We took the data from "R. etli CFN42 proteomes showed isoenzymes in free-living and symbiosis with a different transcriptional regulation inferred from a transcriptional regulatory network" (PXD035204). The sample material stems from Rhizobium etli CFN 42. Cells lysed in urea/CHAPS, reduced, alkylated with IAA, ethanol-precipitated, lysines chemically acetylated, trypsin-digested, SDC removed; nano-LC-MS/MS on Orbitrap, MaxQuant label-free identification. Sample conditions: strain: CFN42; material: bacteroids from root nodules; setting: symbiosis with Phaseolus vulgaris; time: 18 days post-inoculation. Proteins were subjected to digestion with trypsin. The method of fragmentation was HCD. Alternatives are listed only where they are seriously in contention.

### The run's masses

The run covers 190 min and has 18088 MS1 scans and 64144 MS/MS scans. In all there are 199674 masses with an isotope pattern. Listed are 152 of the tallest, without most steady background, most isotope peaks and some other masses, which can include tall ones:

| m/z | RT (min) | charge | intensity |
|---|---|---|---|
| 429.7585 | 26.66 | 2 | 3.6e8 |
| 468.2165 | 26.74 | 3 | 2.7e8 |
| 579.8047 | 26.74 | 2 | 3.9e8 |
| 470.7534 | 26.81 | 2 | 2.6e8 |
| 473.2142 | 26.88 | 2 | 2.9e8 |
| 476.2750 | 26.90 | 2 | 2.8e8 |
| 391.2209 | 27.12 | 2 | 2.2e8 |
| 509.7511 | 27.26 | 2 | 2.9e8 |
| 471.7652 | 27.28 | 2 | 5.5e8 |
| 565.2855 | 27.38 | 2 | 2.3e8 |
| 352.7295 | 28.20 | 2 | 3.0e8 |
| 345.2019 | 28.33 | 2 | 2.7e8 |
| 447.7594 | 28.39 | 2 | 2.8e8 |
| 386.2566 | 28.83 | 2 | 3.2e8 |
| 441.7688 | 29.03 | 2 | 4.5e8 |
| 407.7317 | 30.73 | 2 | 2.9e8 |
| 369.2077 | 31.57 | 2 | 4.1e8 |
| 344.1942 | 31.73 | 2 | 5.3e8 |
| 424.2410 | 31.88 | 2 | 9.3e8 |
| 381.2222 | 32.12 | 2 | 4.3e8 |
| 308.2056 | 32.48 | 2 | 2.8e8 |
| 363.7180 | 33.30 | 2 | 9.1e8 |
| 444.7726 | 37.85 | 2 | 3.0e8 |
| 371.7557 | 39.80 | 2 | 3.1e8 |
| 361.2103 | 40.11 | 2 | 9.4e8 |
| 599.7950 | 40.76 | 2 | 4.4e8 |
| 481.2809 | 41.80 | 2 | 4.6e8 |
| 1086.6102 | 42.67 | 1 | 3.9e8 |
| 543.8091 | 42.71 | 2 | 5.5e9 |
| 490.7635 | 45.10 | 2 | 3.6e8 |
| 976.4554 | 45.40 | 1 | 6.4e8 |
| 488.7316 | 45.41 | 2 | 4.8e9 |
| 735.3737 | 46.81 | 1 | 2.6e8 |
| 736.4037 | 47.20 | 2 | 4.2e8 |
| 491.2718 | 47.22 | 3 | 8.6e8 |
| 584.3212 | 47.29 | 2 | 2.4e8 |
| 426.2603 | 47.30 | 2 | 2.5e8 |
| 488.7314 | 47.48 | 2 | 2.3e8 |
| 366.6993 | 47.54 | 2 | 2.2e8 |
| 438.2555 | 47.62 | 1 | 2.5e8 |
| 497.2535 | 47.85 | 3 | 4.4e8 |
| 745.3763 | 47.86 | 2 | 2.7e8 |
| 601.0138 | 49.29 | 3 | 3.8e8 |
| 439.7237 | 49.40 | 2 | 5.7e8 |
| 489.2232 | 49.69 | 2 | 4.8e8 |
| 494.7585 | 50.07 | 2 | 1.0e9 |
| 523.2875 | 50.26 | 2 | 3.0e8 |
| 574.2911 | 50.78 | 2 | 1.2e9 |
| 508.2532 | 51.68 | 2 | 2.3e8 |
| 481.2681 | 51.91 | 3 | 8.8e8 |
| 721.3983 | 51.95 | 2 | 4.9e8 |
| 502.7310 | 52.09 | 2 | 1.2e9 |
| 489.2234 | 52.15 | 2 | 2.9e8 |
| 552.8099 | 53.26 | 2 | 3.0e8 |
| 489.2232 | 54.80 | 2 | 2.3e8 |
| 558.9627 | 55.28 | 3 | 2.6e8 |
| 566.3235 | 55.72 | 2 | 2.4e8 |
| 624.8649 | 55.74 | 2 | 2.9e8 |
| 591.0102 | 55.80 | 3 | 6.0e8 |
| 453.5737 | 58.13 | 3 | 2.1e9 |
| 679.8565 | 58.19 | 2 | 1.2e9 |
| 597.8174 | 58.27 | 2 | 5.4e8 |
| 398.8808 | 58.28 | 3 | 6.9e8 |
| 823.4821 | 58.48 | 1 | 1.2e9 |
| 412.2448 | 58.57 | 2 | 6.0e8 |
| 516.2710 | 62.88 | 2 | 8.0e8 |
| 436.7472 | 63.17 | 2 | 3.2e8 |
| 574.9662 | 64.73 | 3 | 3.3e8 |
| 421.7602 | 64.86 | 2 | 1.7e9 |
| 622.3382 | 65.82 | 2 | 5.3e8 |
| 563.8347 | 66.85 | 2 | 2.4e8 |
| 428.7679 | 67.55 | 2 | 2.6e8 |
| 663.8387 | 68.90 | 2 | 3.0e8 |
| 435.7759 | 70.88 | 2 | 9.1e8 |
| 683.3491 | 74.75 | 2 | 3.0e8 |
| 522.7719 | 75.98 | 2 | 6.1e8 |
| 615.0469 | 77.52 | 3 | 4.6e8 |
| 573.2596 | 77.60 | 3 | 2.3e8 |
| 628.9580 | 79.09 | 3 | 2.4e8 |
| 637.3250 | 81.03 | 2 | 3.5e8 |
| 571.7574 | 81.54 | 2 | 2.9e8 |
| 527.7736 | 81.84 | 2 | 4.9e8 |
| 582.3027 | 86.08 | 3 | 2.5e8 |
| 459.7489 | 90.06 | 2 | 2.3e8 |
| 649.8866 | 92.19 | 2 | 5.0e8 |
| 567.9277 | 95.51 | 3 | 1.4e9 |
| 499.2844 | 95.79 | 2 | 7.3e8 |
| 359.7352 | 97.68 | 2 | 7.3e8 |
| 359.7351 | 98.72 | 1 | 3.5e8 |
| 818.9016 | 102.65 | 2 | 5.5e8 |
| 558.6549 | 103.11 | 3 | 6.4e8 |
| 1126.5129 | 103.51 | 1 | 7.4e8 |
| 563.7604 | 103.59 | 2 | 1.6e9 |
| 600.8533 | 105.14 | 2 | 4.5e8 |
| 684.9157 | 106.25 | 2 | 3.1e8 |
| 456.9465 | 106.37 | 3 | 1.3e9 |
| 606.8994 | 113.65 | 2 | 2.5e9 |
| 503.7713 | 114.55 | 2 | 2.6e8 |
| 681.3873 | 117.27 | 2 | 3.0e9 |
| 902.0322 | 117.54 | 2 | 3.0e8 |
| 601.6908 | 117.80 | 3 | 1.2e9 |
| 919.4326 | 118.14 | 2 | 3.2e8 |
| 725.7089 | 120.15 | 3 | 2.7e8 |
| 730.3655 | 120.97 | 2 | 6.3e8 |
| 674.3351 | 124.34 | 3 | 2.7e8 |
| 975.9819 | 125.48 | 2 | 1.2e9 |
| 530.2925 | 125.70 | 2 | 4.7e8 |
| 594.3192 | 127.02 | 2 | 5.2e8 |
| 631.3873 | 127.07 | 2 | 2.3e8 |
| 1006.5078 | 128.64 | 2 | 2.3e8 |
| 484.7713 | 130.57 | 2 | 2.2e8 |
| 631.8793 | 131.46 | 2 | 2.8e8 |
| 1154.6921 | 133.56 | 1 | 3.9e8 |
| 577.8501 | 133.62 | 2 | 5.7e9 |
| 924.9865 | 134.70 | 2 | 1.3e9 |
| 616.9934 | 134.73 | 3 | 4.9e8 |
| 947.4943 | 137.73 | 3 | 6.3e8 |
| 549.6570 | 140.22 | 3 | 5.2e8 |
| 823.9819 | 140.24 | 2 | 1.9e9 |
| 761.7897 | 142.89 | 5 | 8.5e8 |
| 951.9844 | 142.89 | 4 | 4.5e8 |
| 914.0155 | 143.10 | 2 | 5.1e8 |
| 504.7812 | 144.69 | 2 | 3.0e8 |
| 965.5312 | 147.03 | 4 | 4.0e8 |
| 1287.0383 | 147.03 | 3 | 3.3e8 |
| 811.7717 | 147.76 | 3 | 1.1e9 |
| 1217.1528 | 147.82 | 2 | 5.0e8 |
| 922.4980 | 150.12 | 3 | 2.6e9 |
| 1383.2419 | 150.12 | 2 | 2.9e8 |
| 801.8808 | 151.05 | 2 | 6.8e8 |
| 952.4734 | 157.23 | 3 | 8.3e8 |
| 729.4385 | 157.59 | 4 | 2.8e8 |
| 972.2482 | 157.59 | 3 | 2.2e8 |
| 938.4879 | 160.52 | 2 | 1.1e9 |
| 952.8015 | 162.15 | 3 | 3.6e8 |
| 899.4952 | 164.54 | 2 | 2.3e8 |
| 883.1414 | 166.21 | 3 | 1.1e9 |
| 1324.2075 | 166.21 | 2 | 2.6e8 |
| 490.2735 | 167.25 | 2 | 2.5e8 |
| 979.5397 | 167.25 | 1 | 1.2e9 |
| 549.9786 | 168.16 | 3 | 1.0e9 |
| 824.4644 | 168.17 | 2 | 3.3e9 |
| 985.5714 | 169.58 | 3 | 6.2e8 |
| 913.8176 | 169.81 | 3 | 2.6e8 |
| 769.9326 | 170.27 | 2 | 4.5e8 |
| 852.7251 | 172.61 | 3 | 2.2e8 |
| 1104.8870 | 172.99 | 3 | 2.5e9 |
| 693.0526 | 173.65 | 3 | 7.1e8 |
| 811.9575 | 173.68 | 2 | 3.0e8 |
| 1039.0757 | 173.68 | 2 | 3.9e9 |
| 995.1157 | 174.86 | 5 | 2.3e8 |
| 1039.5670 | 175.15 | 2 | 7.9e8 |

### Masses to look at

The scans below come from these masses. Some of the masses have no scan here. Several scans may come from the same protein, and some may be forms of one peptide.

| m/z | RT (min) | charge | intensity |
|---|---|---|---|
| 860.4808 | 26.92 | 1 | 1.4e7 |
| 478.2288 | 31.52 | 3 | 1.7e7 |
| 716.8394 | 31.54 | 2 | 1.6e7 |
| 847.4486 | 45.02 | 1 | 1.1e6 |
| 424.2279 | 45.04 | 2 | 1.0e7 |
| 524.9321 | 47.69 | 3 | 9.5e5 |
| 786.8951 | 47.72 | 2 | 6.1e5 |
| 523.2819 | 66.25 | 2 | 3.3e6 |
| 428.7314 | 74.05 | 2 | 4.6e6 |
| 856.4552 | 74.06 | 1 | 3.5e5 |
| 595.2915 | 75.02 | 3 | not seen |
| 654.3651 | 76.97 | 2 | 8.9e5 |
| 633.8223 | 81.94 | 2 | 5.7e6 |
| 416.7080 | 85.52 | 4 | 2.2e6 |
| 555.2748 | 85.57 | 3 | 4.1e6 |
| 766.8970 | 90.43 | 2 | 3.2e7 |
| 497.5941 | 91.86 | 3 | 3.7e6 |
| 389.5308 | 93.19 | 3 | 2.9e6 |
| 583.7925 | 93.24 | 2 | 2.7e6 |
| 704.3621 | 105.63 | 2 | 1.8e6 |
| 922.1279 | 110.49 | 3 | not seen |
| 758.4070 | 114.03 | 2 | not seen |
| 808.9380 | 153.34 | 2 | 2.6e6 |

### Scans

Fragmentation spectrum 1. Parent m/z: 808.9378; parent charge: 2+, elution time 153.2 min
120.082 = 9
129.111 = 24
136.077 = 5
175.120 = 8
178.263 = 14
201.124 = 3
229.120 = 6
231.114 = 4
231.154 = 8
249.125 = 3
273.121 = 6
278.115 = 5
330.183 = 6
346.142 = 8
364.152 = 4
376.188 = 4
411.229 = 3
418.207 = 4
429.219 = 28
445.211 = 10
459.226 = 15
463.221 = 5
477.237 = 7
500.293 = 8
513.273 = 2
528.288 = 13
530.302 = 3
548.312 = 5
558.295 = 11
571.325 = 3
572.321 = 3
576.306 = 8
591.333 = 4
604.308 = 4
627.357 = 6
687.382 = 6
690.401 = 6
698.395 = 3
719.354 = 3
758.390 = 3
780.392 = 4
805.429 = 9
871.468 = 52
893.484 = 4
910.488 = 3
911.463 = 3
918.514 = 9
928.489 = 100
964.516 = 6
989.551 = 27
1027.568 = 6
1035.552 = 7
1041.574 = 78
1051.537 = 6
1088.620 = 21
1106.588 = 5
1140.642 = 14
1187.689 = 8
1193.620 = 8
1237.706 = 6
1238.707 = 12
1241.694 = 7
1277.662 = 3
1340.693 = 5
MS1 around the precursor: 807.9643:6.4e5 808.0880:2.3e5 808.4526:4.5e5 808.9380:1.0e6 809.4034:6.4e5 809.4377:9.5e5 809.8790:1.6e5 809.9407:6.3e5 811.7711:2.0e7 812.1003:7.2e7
Suggested sequence: LDFTVIGPAVNEVSR (firm, 99%)
Assigned peaks:
120.082 → imm F
175.120 → y_1
201.124 → a_2
229.120 → b_2
231.114 → FT-H2O internal
249.125 → FT internal
346.142 → DFT-H2O internal
364.152 → DFT internal
376.188 → b_3
459.226 → b_4-H2O
463.221 → DFTV internal
477.237 → b_4
548.312 → a_5
558.295 → b_5-H2O
576.306 → b_5
604.308 → y_5
871.468 → y_8
911.463 → y_9-NH3
928.489 → y_9
1041.574 → y_10
1140.642 → y_11
1241.694 → y_12
Probably mixed in: YNFSAAALYEEAIR [z=2] - b_2 278.115, y_6 780.392, y_7 893.484, y_8 964.516, y_9 1035.552, y_10 1106.588, y_11 1193.620, y_12 1340.693

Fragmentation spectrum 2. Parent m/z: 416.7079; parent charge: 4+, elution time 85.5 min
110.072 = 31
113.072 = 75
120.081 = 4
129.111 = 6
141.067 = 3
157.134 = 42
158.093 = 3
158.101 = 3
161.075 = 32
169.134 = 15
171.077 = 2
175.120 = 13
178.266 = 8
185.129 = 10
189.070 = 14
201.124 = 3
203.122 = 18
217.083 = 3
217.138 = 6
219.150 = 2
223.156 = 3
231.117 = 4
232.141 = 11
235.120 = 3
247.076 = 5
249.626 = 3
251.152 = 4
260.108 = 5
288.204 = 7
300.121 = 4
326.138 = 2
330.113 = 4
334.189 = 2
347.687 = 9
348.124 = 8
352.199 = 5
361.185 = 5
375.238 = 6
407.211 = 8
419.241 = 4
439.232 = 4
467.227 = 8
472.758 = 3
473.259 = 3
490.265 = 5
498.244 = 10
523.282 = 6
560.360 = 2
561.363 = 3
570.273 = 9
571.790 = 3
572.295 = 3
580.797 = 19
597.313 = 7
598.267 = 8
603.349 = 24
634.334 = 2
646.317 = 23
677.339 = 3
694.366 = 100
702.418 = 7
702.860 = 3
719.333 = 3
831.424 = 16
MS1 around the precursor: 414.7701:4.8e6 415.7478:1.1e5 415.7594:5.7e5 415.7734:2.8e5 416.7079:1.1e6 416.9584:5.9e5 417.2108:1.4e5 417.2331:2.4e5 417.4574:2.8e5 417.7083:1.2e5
Suggested sequence: GMALMDTLHPVHEGR (firm, 99%)
Assigned peaks:
110.072 → imm H
157.134 → AL-CO internal
158.093 → y_1-NH3
161.075 → a_2
175.120 → y_1
185.129 → AL internal
189.070 → b_2
217.083 → DT internal
223.156 → LH-CO internal
232.141 → y_2
235.120 → HP internal
247.076 → MD internal
249.626 → y_4^2
251.152 → LH internal
260.108 → b_3
330.113 → MDT-H2O internal
334.189 → HPV internal
347.687 → y_6^2
348.124 → MDT internal
352.199 → TLH internal
361.185 → y_3
407.211 → y_7-H2O^2
467.227 → DTLH internal
472.758 → y_8^2
473.259 → y_8^2 13C
498.244 → y_4
523.282 → y_9^2
571.790 → y_10-H2O^2
572.295 → y_10-H2O^2 13C
580.797 → y_10^2
597.313 → y_5
646.317 → y_11^2
677.339 → y_6-NH3
694.366 → y_6
702.860 → y_12^2
831.424 → y_7
Probably mixed in: MVLDSLR [z=2] - b_2 231.117, y_2 288.204, y_3 375.238, y_4 490.265, y_5 603.349, y_6 702.418

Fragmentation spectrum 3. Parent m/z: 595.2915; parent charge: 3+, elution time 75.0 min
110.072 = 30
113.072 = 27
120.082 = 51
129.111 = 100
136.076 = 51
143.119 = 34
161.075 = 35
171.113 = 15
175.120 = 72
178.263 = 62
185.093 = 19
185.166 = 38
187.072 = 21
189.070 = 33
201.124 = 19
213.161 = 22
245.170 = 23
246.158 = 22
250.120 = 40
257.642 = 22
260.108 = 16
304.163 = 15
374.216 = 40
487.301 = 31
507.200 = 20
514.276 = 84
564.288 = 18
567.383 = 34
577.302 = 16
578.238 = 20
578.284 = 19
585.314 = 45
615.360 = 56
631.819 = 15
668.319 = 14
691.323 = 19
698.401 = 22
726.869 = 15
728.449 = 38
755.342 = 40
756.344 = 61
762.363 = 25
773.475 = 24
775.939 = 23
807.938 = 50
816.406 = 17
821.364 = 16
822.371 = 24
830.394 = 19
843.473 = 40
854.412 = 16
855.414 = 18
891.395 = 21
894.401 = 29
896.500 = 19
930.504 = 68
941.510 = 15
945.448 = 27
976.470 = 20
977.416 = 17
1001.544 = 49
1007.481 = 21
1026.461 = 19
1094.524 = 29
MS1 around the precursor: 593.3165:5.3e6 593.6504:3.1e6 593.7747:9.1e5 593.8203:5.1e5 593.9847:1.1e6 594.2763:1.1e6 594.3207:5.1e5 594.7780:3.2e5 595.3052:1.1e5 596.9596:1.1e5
Suggested sequence: not identified

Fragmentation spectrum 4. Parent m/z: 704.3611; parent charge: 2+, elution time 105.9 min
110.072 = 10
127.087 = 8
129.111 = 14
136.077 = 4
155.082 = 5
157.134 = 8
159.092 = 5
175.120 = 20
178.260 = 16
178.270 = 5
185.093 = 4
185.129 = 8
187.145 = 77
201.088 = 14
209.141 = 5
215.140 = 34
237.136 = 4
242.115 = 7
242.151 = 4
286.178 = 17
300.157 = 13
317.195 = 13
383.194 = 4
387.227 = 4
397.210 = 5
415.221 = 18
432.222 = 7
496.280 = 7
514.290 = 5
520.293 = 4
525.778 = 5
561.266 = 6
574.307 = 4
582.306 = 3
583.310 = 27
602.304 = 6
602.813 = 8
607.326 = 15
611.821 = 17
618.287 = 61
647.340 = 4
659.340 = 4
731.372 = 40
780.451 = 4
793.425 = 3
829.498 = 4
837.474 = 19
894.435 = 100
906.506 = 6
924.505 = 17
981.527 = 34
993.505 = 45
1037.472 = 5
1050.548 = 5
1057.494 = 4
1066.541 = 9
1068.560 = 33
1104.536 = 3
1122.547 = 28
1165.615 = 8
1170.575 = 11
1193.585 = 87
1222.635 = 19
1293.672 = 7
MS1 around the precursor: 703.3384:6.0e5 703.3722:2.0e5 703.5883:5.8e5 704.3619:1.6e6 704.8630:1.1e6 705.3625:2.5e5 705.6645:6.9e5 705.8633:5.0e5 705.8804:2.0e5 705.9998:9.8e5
Suggested sequence: TIAEVYLGEDAAR (firm, 99%)
Assigned peaks:
136.077 → imm Y
157.134 → IA-CO internal
175.120 → y_1
185.129 → IA internal
187.145 → a_2
201.088 → AE internal
215.140 → b_2
286.178 → b_3
300.157 → AEV internal
317.195 → y_3
387.227 → a_4
397.210 → b_4-H2O
415.221 → b_4
432.222 → y_4
496.280 → b_5-H2O
514.290 → b_5
561.266 → y_5
618.287 → y_6
659.340 → b_6-H2O
731.372 → y_7
894.435 → y_8
993.505 → y_9
1104.536 → y_10-H2O
1122.547 → y_10
1193.585 → y_11

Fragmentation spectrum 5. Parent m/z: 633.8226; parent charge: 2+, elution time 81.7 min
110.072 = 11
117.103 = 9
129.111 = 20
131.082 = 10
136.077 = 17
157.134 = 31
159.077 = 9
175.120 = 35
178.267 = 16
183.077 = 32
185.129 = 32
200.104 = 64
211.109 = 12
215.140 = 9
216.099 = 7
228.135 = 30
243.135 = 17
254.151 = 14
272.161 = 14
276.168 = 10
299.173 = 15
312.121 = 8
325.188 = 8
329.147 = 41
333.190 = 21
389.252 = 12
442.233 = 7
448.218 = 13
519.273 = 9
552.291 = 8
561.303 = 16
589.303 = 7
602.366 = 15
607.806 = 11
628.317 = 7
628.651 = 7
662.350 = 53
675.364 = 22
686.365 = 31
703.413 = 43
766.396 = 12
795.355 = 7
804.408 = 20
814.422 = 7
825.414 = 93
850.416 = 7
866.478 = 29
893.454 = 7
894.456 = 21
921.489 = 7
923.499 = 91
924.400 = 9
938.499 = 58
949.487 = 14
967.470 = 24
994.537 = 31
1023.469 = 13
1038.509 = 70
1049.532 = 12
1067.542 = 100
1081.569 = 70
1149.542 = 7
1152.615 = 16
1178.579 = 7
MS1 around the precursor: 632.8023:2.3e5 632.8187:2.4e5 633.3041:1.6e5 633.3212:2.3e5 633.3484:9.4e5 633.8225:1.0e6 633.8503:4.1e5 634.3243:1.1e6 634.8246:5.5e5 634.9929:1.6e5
Suggested sequence: AQELYTLDSAR (firm, 99%)
Assigned peaks:
136.077 → imm Y
175.120 → y_1
183.077 → b_2-NH3
200.104 → b_2
312.121 → b_3-NH3
329.147 → b_3
333.190 → y_3
442.233 → b_4
448.218 → y_4
561.303 → y_5
589.303 → y_10-H2O^2
662.350 → y_6
825.414 → y_7
938.499 → y_8
1049.532 → y_9-H2O
1067.542 → y_9
1178.579 → y_10-NH3
Probably mixed in: LASAGYTNVITR [z=2] - b_2 185.129, b_3 272.161, y_2 276.168, y_3 389.252, y_5 602.366, y_6 703.413, y_7 866.478, y_8 923.499, y_9 994.537, y_10 1081.569, y_11 1152.615

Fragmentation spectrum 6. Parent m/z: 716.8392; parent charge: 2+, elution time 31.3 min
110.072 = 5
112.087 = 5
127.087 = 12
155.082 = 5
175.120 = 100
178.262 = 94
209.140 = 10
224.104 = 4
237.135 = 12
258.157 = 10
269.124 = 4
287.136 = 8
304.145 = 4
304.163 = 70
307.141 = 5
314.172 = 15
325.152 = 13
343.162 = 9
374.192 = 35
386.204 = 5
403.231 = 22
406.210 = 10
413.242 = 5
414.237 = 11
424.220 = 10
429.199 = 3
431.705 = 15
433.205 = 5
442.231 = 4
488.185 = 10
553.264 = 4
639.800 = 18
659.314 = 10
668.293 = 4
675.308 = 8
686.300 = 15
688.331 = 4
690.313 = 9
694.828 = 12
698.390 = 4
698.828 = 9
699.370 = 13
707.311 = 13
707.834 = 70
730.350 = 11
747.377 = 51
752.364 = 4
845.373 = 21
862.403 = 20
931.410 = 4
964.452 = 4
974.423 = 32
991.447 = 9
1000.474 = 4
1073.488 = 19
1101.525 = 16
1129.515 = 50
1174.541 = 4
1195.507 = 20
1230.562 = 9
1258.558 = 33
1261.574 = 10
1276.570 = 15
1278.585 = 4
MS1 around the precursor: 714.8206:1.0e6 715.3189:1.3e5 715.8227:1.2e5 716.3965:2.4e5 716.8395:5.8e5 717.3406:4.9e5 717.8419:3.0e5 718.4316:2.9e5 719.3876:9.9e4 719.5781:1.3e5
Suggested sequence: GPSTVEDASREER (firm, 99%)
Assigned peaks:
112.087 → imm R-NH3
127.087 → a_2
155.082 → b_2
175.120 → y_1
224.104 → b_3-H2O
287.136 → y_2-NH3
304.163 → y_2
325.152 → b_4-H2O
343.162 → b_4
374.192 → y_6^2
414.237 → a_5
424.220 → b_5-H2O
431.705 → y_7^2
433.205 → y_3
442.231 → b_5
553.264 → b_6-H2O
639.800 → y_11^2
659.314 → y_5-NH3
668.293 → b_7-H2O
686.300 → b_7
688.331 → y_12^2
707.834 → precursor-H2O^2
730.350 → y_6-NH3
747.377 → y_6
845.373 → y_7-NH3
862.403 → y_7
974.423 → y_8-NH3
991.447 → y_8
1000.474 → b_10
1073.488 → y_9-NH3
1101.525 → a_11
1129.515 → b_11
1174.541 → y_10-NH3
1230.562 → a_12
1258.558 → b_12
1261.574 → y_11-NH3
1278.585 → y_11

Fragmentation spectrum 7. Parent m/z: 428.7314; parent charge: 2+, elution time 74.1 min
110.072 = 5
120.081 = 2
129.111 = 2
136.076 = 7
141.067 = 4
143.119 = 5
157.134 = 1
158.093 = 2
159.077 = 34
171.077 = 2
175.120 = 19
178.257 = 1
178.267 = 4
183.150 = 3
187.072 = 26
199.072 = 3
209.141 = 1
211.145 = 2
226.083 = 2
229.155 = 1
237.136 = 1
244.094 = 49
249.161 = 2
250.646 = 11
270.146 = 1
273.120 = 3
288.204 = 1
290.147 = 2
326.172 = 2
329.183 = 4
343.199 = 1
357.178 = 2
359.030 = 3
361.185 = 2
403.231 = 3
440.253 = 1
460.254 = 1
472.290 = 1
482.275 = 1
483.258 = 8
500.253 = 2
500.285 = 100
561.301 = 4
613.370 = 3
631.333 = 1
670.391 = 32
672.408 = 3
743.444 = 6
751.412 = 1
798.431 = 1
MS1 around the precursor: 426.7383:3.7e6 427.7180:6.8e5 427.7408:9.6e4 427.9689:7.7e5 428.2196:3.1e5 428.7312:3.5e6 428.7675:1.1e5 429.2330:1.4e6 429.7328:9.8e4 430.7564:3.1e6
Suggested sequence: DAGLPLDR (firm, 99%)
Assigned peaks:
158.093 → y_1-NH3
159.077 → a_2
175.120 → y_1
183.150 → LP-CO internal
187.072 → b_2
211.145 → LP internal
226.083 → b_3-H2O
244.094 → b_3
250.646 → y_4^2
273.120 → y_2-NH3
290.147 → y_2
326.172 → PLD internal
329.183 → a_4
357.178 → b_4
403.231 → y_3
482.275 → y_4-H2O
483.258 → y_4-NH3
500.285 → y_4
613.370 → y_5
670.391 → y_6

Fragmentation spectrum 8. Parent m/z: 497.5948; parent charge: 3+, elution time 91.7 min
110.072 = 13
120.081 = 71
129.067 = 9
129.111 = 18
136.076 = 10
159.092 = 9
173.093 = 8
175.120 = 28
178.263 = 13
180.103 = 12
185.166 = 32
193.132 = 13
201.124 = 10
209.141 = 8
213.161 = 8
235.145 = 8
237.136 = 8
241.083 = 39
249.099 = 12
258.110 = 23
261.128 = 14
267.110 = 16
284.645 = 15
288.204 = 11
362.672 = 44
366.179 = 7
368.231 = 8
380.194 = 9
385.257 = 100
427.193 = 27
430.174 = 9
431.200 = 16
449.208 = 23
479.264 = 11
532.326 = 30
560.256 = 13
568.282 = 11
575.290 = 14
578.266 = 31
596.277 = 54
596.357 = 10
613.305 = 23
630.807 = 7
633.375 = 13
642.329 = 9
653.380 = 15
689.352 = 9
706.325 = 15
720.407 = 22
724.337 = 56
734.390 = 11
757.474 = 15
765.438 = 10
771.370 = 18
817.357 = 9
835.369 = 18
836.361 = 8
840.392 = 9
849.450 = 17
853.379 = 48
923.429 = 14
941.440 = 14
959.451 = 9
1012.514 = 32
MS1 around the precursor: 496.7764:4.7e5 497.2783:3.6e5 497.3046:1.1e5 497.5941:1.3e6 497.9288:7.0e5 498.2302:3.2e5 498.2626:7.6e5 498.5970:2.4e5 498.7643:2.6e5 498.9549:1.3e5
Suggested sequence: LVEHYESTFPLR (firm, 99%)
Assigned peaks:
110.072 → imm H
120.081 → imm F
136.076 → imm Y
175.120 → y_1
185.166 → a_2
193.132 → y_3^2
213.161 → b_2
249.099 → EH-H2O internal
267.110 → EH internal
288.204 → y_2
366.179 → VEH internal
368.231 → y_3-NH3
385.257 → y_3
430.174 → EHY internal
479.264 → b_4
532.326 → y_4
575.290 → y_9^2
630.807 → y_10-H2O^2
633.375 → y_5
642.329 → b_5
689.352 → y_11^2
720.407 → y_6
771.370 → b_6
840.392 → b_7-H2O
849.450 → y_7
941.440 → b_8-H2O
959.451 → b_8
1012.514 → y_8

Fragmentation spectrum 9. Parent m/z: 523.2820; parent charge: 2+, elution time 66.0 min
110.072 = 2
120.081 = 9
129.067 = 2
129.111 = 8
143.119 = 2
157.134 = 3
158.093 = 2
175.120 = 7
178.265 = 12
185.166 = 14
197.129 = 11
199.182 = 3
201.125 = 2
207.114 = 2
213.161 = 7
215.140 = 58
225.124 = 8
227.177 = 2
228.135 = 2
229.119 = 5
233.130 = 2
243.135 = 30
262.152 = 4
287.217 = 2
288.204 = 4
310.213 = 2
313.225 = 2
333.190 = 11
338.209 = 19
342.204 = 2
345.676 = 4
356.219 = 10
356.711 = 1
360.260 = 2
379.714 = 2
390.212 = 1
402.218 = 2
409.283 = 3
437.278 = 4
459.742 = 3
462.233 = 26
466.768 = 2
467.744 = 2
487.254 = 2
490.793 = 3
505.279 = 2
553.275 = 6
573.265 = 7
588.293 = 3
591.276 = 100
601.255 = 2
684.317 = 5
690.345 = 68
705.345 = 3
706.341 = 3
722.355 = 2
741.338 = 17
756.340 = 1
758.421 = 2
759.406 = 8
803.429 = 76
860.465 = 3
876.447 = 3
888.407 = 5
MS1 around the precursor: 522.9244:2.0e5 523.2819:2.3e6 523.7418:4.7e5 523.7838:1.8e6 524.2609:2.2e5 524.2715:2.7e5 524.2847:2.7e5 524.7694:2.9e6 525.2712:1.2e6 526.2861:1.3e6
Suggested sequence: EILVEEASR (firm, 98%)
Assigned peaks:
158.093 → y_1-NH3
175.120 → y_1
185.166 → LV-CO internal
199.182 → IL-CO internal
201.125 → VE-CO internal
213.161 → LV internal
215.140 → a_2
225.124 → b_2-H2O
227.177 → IL internal
229.119 → VE internal
243.135 → b_2
262.152 → y_2
333.190 → y_3
338.209 → b_3-H2O
342.204 → LVE internal
345.676 → y_6^2
356.219 → b_3
402.218 → y_7^2
437.278 → b_4-H2O
462.233 → y_4
573.265 → y_5-H2O
591.276 → y_5
690.345 → y_6
803.429 → y_7

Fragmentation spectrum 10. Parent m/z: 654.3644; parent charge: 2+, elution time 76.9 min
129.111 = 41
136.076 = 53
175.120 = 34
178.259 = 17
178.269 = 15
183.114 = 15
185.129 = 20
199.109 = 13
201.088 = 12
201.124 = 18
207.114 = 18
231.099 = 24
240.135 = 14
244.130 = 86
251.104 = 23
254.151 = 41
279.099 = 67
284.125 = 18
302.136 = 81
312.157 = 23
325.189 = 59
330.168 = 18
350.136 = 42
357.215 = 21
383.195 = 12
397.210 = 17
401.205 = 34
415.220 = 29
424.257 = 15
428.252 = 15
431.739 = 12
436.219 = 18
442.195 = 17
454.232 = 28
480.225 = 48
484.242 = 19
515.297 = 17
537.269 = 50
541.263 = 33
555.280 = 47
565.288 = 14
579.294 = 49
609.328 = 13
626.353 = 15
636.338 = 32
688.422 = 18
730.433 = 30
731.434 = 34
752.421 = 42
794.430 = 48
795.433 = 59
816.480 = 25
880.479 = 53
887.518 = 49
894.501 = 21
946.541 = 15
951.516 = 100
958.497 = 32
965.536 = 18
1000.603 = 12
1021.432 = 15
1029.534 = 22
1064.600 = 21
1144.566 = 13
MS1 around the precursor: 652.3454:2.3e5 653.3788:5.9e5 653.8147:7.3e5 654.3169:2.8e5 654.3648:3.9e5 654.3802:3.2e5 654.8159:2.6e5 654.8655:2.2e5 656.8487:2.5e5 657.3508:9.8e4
Suggested sequence: not identified

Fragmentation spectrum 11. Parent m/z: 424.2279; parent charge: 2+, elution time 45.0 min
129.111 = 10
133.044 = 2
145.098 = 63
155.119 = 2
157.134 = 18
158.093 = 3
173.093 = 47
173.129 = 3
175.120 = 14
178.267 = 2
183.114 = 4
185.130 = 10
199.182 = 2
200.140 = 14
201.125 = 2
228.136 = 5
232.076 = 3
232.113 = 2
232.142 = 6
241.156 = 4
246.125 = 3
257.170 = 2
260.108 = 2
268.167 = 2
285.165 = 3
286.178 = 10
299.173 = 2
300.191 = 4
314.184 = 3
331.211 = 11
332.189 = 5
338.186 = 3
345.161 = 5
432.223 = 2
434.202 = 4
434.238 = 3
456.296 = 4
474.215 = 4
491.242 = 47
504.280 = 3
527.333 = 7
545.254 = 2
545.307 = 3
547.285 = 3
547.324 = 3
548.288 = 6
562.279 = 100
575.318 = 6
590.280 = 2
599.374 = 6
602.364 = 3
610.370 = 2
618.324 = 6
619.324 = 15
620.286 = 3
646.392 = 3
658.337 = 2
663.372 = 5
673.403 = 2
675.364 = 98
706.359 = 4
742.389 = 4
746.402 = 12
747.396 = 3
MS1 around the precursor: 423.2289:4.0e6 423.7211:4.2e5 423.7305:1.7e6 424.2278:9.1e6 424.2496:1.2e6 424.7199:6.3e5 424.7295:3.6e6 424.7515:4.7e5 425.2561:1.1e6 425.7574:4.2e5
Suggested sequence: TALAC(cam)VGR (firm, 99%)
Assigned peaks:
133.044 → imm C(cam)
145.098 → a_2
157.134 → AL-CO internal
158.093 → y_1-NH3
173.093 → b_2
175.120 → y_1
185.130 → AL internal
232.076 → AC(cam) internal
232.113 → C(cam)V-CO internal
232.142 → y_2
246.125 → y_4^2
260.108 → C(cam)V internal
268.167 → b_3-H2O
286.178 → b_3
314.184 → y_3-NH3
331.211 → y_3
338.186 → y_6^2
345.161 → LAC(cam) internal
474.215 → y_4-NH3
491.242 → y_4
545.254 → y_5-NH3
562.279 → y_5
658.337 → y_6-NH3
675.364 → y_6
746.402 → y_7

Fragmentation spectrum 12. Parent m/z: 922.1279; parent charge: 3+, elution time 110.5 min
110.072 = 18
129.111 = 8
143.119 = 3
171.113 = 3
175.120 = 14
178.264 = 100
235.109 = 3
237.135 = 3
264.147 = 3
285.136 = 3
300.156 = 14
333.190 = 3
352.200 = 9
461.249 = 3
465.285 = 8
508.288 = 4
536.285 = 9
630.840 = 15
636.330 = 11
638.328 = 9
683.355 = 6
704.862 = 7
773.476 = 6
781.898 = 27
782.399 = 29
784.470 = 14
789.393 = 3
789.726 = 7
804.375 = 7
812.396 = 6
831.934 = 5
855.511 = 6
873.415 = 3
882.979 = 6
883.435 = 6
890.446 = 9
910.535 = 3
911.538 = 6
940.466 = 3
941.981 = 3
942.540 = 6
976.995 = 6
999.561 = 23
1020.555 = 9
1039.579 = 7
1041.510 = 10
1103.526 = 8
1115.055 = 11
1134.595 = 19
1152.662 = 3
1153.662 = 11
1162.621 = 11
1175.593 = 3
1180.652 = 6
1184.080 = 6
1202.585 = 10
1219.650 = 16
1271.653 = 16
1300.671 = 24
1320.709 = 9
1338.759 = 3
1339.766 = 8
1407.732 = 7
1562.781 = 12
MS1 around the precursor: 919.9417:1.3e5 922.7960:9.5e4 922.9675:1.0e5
Suggested sequence: VAEVHFEAGYVPGHHNVESFAQAIR (firm, 99%)
Assigned peaks:
110.072 → imm H
143.119 → a_2
171.113 → b_2
175.120 → y_1
300.156 → b_3
461.249 → y_8^2
508.288 → a_5
536.285 → b_5
636.330 → y_11^2
683.355 → b_6
704.862 → y_12^2
781.898 → y_14^2
782.399 → y_14^2 13C
812.396 → b_7
883.435 → b_8
940.466 → b_9
976.995 → y_18^2
1020.555 → y_9
1041.510 → y_19^2
1103.526 → b_10
1115.055 → y_20^2
1134.595 → y_10
1202.585 → b_11
1271.653 → y_11
1562.781 → y_14

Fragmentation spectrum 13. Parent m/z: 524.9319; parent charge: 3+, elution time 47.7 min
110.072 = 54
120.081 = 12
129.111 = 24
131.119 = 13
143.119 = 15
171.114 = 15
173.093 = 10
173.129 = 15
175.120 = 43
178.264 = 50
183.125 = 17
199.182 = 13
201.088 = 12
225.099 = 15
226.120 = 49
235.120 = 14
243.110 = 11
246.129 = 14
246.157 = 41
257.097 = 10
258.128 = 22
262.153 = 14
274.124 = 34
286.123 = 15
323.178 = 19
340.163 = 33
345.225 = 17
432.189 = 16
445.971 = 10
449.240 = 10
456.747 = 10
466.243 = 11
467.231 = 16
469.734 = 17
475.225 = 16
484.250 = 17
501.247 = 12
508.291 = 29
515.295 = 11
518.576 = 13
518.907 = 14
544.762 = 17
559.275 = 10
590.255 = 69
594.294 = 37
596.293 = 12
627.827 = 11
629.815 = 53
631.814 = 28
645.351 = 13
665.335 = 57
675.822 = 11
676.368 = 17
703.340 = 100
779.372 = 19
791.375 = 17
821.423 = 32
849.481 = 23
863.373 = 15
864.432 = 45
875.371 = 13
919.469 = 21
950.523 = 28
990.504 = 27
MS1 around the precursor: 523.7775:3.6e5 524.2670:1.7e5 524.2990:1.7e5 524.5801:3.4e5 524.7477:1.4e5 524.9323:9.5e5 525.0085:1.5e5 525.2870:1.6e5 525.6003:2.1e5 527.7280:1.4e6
Suggested sequence: GSVAAVSHPQEVAPHS (firm, 99%)
Assigned peaks:
110.072 → imm H
225.099 → y_2-H2O
226.120 → b_3-H2O
243.110 → y_2
340.163 → y_3
501.247 → y_9^2
544.762 → y_10^2
594.294 → y_11^2
629.815 → y_12^2
665.335 → y_13^2
864.432 → y_8

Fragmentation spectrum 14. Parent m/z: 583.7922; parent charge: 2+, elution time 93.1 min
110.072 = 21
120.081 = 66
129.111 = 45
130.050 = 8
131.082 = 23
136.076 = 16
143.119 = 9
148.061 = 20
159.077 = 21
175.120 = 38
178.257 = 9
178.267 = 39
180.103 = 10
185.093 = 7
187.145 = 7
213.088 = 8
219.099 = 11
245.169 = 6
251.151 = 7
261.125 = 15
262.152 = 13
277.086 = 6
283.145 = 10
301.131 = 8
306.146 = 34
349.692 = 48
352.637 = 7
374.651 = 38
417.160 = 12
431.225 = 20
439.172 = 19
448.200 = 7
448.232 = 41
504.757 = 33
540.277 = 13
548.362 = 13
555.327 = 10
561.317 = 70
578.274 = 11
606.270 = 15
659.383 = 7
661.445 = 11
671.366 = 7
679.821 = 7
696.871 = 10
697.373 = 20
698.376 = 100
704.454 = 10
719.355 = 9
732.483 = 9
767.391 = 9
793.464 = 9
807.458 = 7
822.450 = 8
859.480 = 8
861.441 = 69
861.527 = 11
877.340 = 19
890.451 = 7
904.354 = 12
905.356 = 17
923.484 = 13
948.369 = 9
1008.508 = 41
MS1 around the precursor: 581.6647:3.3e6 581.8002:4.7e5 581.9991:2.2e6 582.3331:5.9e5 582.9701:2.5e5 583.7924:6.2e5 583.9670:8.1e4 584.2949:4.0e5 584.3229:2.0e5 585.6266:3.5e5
Suggested sequence: SAFYHLWSR (firm, 99%)
Assigned peaks:
110.072 → imm H
120.081 → imm F
131.082 → a_2
136.076 → imm Y
159.077 → b_2
175.120 → y_1
251.151 → HL internal
262.152 → y_2
301.131 → YH internal
306.146 → b_3
349.692 → y_5^2
431.225 → y_6^2
448.200 → FYH internal
448.232 → y_3
504.757 → y_7^2
540.277 → y_8^2
561.317 → y_4
578.274 → a_5
606.270 → b_5
698.376 → y_5
719.355 → b_6
861.441 → y_6
1008.508 → y_7

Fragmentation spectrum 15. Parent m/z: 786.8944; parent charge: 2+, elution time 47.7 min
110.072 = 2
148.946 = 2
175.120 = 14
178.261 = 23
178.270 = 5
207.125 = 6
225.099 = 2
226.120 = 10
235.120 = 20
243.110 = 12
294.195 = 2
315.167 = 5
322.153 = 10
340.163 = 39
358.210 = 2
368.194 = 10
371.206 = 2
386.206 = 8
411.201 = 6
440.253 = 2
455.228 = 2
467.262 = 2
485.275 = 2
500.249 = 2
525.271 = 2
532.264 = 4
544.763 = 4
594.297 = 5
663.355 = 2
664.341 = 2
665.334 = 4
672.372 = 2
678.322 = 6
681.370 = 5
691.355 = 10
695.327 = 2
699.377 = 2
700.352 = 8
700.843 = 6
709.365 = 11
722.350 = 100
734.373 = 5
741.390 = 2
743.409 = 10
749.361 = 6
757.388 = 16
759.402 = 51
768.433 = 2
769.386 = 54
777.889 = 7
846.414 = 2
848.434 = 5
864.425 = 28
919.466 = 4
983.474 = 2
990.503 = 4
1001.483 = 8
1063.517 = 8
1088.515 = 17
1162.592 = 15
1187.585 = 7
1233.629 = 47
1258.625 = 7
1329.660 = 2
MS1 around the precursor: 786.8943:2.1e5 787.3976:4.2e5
The same neutral mass as scan 13, in a different charge state and at about the same time. The peaks in common include scan 13's y_2, y_3, y_8, y_10^2, y_11^2 and y_13^2.
Suggested sequence: GSVAAVSHPQEVAPHS (firm, 99%)
Assigned peaks:
110.072 → imm H
207.125 → HP-CO internal
225.099 → y_2-H2O
226.120 → b_3-H2O
235.120 → HP internal
243.110 → y_2
315.167 → b_4
322.153 → y_3-H2O
340.163 → y_3
358.210 → a_5
368.194 → b_5-H2O
386.206 → b_5
411.201 → y_4
467.262 → b_6-H2O
485.275 → b_6
525.271 → PQEVA internal
532.264 → b_11^2
544.763 → y_10^2
594.297 → y_11^2
665.334 → y_13^2
681.370 → a_8
691.355 → b_8-H2O
709.365 → b_8
734.373 → b_15^2
749.361 → y_7-H2O
777.889 → precursor-H2O^2
846.414 → y_8-H2O
864.425 → y_8
983.474 → y_9-H2O
1001.483 → y_9
1063.517 → b_11
1088.515 → y_10
1162.592 → b_12
1187.585 → y_11
1233.629 → b_13
1258.625 → y_12
1329.660 → y_13

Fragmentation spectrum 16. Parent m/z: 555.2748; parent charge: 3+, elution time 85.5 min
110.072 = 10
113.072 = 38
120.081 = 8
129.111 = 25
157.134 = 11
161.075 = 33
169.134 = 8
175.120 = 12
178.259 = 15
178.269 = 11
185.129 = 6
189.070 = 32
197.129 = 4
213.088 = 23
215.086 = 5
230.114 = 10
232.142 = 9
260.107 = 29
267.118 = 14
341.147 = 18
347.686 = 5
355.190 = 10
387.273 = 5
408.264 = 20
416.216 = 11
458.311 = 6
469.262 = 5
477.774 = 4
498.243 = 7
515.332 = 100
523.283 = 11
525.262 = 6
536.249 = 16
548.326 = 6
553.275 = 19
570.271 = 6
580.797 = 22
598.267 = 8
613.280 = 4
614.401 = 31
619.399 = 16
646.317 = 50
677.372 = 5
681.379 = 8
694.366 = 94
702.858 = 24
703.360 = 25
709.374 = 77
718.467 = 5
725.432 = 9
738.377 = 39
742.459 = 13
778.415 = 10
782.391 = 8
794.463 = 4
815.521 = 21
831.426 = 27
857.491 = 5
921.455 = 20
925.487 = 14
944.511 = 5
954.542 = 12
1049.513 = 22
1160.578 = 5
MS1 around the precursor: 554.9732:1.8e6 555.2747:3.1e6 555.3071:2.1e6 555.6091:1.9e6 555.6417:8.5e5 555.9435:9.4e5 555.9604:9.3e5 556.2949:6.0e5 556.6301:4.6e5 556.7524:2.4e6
Same neutral mass as scan 2, in a different charge state and at about the same time. The peaks in common include scan 2's y_4, y_6, y_6^2, y_7, y_9^2, y_10^2, y_11^2 and y_12^2.
Suggested sequence: GMALMDTLHPVHEGR (firm, 99%)
Assigned peaks:
110.072 → imm H
161.075 → a_2
175.120 → y_1
189.070 → b_2
232.142 → y_2
260.107 → b_3
347.686 → y_6^2
416.216 → y_7^2
498.243 → y_4
523.283 → y_9^2
580.797 → y_10^2
646.317 → y_11^2
694.366 → y_6
702.858 → y_12^2
703.360 → y_12^2 13C
738.377 → y_13^2
831.426 → y_7
944.511 → y_8
1160.578 → y_10

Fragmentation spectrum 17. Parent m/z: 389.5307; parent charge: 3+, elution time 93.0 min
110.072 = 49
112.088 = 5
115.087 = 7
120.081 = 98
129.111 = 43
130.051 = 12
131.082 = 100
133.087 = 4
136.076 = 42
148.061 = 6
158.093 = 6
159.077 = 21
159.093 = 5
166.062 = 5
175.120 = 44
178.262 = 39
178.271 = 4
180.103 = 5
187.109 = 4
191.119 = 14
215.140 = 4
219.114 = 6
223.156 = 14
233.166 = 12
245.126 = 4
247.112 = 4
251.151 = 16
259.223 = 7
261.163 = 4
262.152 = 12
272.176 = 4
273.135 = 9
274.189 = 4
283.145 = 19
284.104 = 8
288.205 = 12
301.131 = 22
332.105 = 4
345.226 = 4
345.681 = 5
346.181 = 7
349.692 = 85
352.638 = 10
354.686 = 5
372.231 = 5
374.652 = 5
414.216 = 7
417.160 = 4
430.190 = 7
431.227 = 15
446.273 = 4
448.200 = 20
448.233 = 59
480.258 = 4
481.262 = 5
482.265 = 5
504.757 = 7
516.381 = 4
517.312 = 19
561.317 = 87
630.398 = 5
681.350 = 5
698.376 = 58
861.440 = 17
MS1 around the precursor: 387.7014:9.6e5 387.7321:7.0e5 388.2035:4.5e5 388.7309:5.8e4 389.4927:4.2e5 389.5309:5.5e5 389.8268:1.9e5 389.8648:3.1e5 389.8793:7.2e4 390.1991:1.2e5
Same neutral mass as scan 14, at another charge and at about the same time. Recurring here: scan 14's y_2, y_3, y_4, y_5, y_5^2, y_6, y_6^2 and y_7^2.
Suggested sequence: SAFYHLWSR (firm, 99%)
Assigned peaks:
110.072 → imm H
112.088 → imm R-NH3
120.081 → imm F
131.082 → a_2
136.076 → imm Y
158.093 → y_1-NH3
159.077 → b_2
159.093 → imm W
175.120 → y_1
191.119 → AF-CO internal
219.114 → AF internal
223.156 → HL-CO internal
245.126 → y_2-NH3
251.151 → HL internal
262.152 → y_2
273.135 → YH-CO internal
301.131 → YH internal
349.692 → y_5^2
414.216 → YHL internal
431.227 → y_6^2
448.200 → FYH internal
448.233 → y_3
504.757 → y_7^2
561.317 → y_4
681.350 → y_5-NH3
698.376 → y_5
861.440 → y_6

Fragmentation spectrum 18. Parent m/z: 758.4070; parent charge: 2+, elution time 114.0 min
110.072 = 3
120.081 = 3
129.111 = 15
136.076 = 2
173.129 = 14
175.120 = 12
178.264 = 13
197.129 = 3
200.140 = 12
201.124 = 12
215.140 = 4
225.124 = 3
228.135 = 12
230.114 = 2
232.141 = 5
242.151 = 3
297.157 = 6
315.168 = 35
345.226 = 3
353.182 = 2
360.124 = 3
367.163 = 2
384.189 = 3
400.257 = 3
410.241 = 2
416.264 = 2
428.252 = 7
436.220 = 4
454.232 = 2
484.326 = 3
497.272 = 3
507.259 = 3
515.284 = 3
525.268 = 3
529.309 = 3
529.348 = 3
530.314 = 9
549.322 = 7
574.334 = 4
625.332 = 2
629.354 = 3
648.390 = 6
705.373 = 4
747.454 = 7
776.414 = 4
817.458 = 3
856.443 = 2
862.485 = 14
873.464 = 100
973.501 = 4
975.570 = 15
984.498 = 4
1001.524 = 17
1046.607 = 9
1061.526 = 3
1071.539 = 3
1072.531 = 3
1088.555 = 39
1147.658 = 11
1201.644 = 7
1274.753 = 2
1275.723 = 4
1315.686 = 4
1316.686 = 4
Suggested sequence: SINLSQPAMSAAVAR (tentative, 50%); or SINLSQPAMSAAIGR (tentative, 40%)
The evidence is split between these peptides.
Assigned peaks, assuming the first:
173.129 → a_2
175.120 → y_1
200.140 → IN-CO internal
201.124 → b_2
228.135 → IN internal
230.114 → SAA internal
242.151 → AAV internal
297.157 → b_3-H2O
315.168 → b_3
345.226 → y_3
384.189 → SQPA internal
400.257 → a_4
410.241 → b_4-H2O
416.264 → y_4
428.252 → b_4
497.272 → b_5-H2O
515.284 → b_5
574.334 → y_6
625.332 → b_6-H2O
705.373 → y_7
776.414 → y_8
856.443 → y_9-NH3
873.464 → y_9
984.498 → y_10-NH3
1001.524 → y_10
1071.539 → y_11-NH3
1088.555 → y_11
1201.644 → y_12
1315.686 → y_13
1316.686 → y_13 13C

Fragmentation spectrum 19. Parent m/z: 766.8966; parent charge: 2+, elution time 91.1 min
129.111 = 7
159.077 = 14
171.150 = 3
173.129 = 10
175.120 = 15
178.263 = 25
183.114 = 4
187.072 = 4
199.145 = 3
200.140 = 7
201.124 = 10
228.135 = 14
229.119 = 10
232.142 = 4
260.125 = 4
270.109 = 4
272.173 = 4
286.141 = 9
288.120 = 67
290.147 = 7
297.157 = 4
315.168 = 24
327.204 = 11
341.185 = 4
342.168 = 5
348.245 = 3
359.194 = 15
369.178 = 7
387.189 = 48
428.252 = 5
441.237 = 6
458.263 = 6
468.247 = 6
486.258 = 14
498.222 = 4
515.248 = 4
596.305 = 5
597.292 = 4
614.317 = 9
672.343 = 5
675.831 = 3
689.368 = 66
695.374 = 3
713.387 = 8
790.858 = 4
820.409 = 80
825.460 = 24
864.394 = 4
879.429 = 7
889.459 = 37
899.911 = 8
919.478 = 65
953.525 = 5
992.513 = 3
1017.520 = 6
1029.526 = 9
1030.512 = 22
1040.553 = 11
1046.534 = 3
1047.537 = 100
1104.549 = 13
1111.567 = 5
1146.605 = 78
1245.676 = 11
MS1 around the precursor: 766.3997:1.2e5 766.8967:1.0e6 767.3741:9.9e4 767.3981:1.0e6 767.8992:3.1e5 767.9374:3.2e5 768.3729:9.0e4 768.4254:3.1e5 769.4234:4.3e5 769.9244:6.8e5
Suggested sequence: SINLSQPAM(ox)SAAIGR picked at isotope +1 (tentative, 60%); or other (tentative, 40%)
Assigned peaks:
173.129 → a_2
175.120 → y_1
183.114 → b_2-H2O
201.124 → b_2
232.142 → y_2
297.157 → b_3-H2O
315.168 → b_3
428.252 → b_4
825.460 → y_9-CH4SO
889.459 → y_9
953.525 → y_10-CH4SO
1017.520 → y_10
1040.553 → y_11-CH4SO
1104.549 → y_11

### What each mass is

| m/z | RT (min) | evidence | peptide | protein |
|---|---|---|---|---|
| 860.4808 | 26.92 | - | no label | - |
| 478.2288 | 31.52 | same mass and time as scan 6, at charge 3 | GPSTVEDASREER | sucB |
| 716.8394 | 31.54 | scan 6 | GPSTVEDASREER | sucB |
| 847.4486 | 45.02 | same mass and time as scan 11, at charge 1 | TALAC(cam)VGR | cyaG1 |
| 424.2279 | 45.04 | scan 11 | TALAC(cam)VGR | cyaG1 |
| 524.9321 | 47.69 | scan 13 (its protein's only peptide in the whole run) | GSVAAVSHPQEVAPHS | Probable transcriptional regulator protein, LacI family (Q2K8I6) (rests on one peptide) |
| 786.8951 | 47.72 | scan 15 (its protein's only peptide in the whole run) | GSVAAVSHPQEVAPHS | Probable transcriptional regulator protein, LacI family (Q2K8I6) (rests on one peptide) |
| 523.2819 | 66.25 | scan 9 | EILVEEASR | Nod transcriptional regulator protein, LysR family (Q79BG3) |
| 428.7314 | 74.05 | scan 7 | DAGLPLDR | cyaG1 |
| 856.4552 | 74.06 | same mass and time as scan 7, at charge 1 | DAGLPLDR | cyaG1 |
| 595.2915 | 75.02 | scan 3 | no label | - |
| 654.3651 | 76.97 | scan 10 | no label | - |
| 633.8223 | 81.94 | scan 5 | AQELYTLDSAR | cyaG1 |
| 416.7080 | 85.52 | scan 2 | GMALMDTLHPVHEGR | cyaG1 |
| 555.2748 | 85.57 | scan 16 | GMALMDTLHPVHEGR | cyaG1 |
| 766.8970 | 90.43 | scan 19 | SINLSQPAM(ox)SAAIGR picked at isotope +1 (uncertain) | Nod transcriptional regulator protein, LysR family (Q79BG3), if the peptide is right |
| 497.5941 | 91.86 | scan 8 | LVEHYESTFPLR | Nod transcriptional regulator protein, LysR family (Q79BG3) |
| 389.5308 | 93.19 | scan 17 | SAFYHLWSR | cyaG1 |
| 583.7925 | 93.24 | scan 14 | SAFYHLWSR | cyaG1 |
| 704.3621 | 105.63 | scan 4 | TIAEVYLGEDAAR | cyaG1 |
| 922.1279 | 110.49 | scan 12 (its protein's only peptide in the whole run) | VAEVHFEAGYVPGHHNVESFAQAIR | aarF (rests on one peptide) |
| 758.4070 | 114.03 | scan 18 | SINLSQPAMSAAVAR (uncertain) | - |
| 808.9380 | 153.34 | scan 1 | LDFTVIGPAVNEVSR | cyaG1 |

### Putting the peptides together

- Scans 1, 2, 4, 5, 7, 11, 14, 16 and 17: 7 peptides of Adenylate cyclase protein (cyaG1, Q2K3Y1). These scans cover residues 36-58, 89-97, 189-201, 334-348, 376-383 and 392-402 of its 405 residues.
- Scans 8 and 9: 2 peptides of Nod transcriptional regulator protein, LysR family (RHE_PD00316, Q79BG3). These scans cover residues 249-260 and 292-300 of its 318 residues. Scan 19 may belong here too.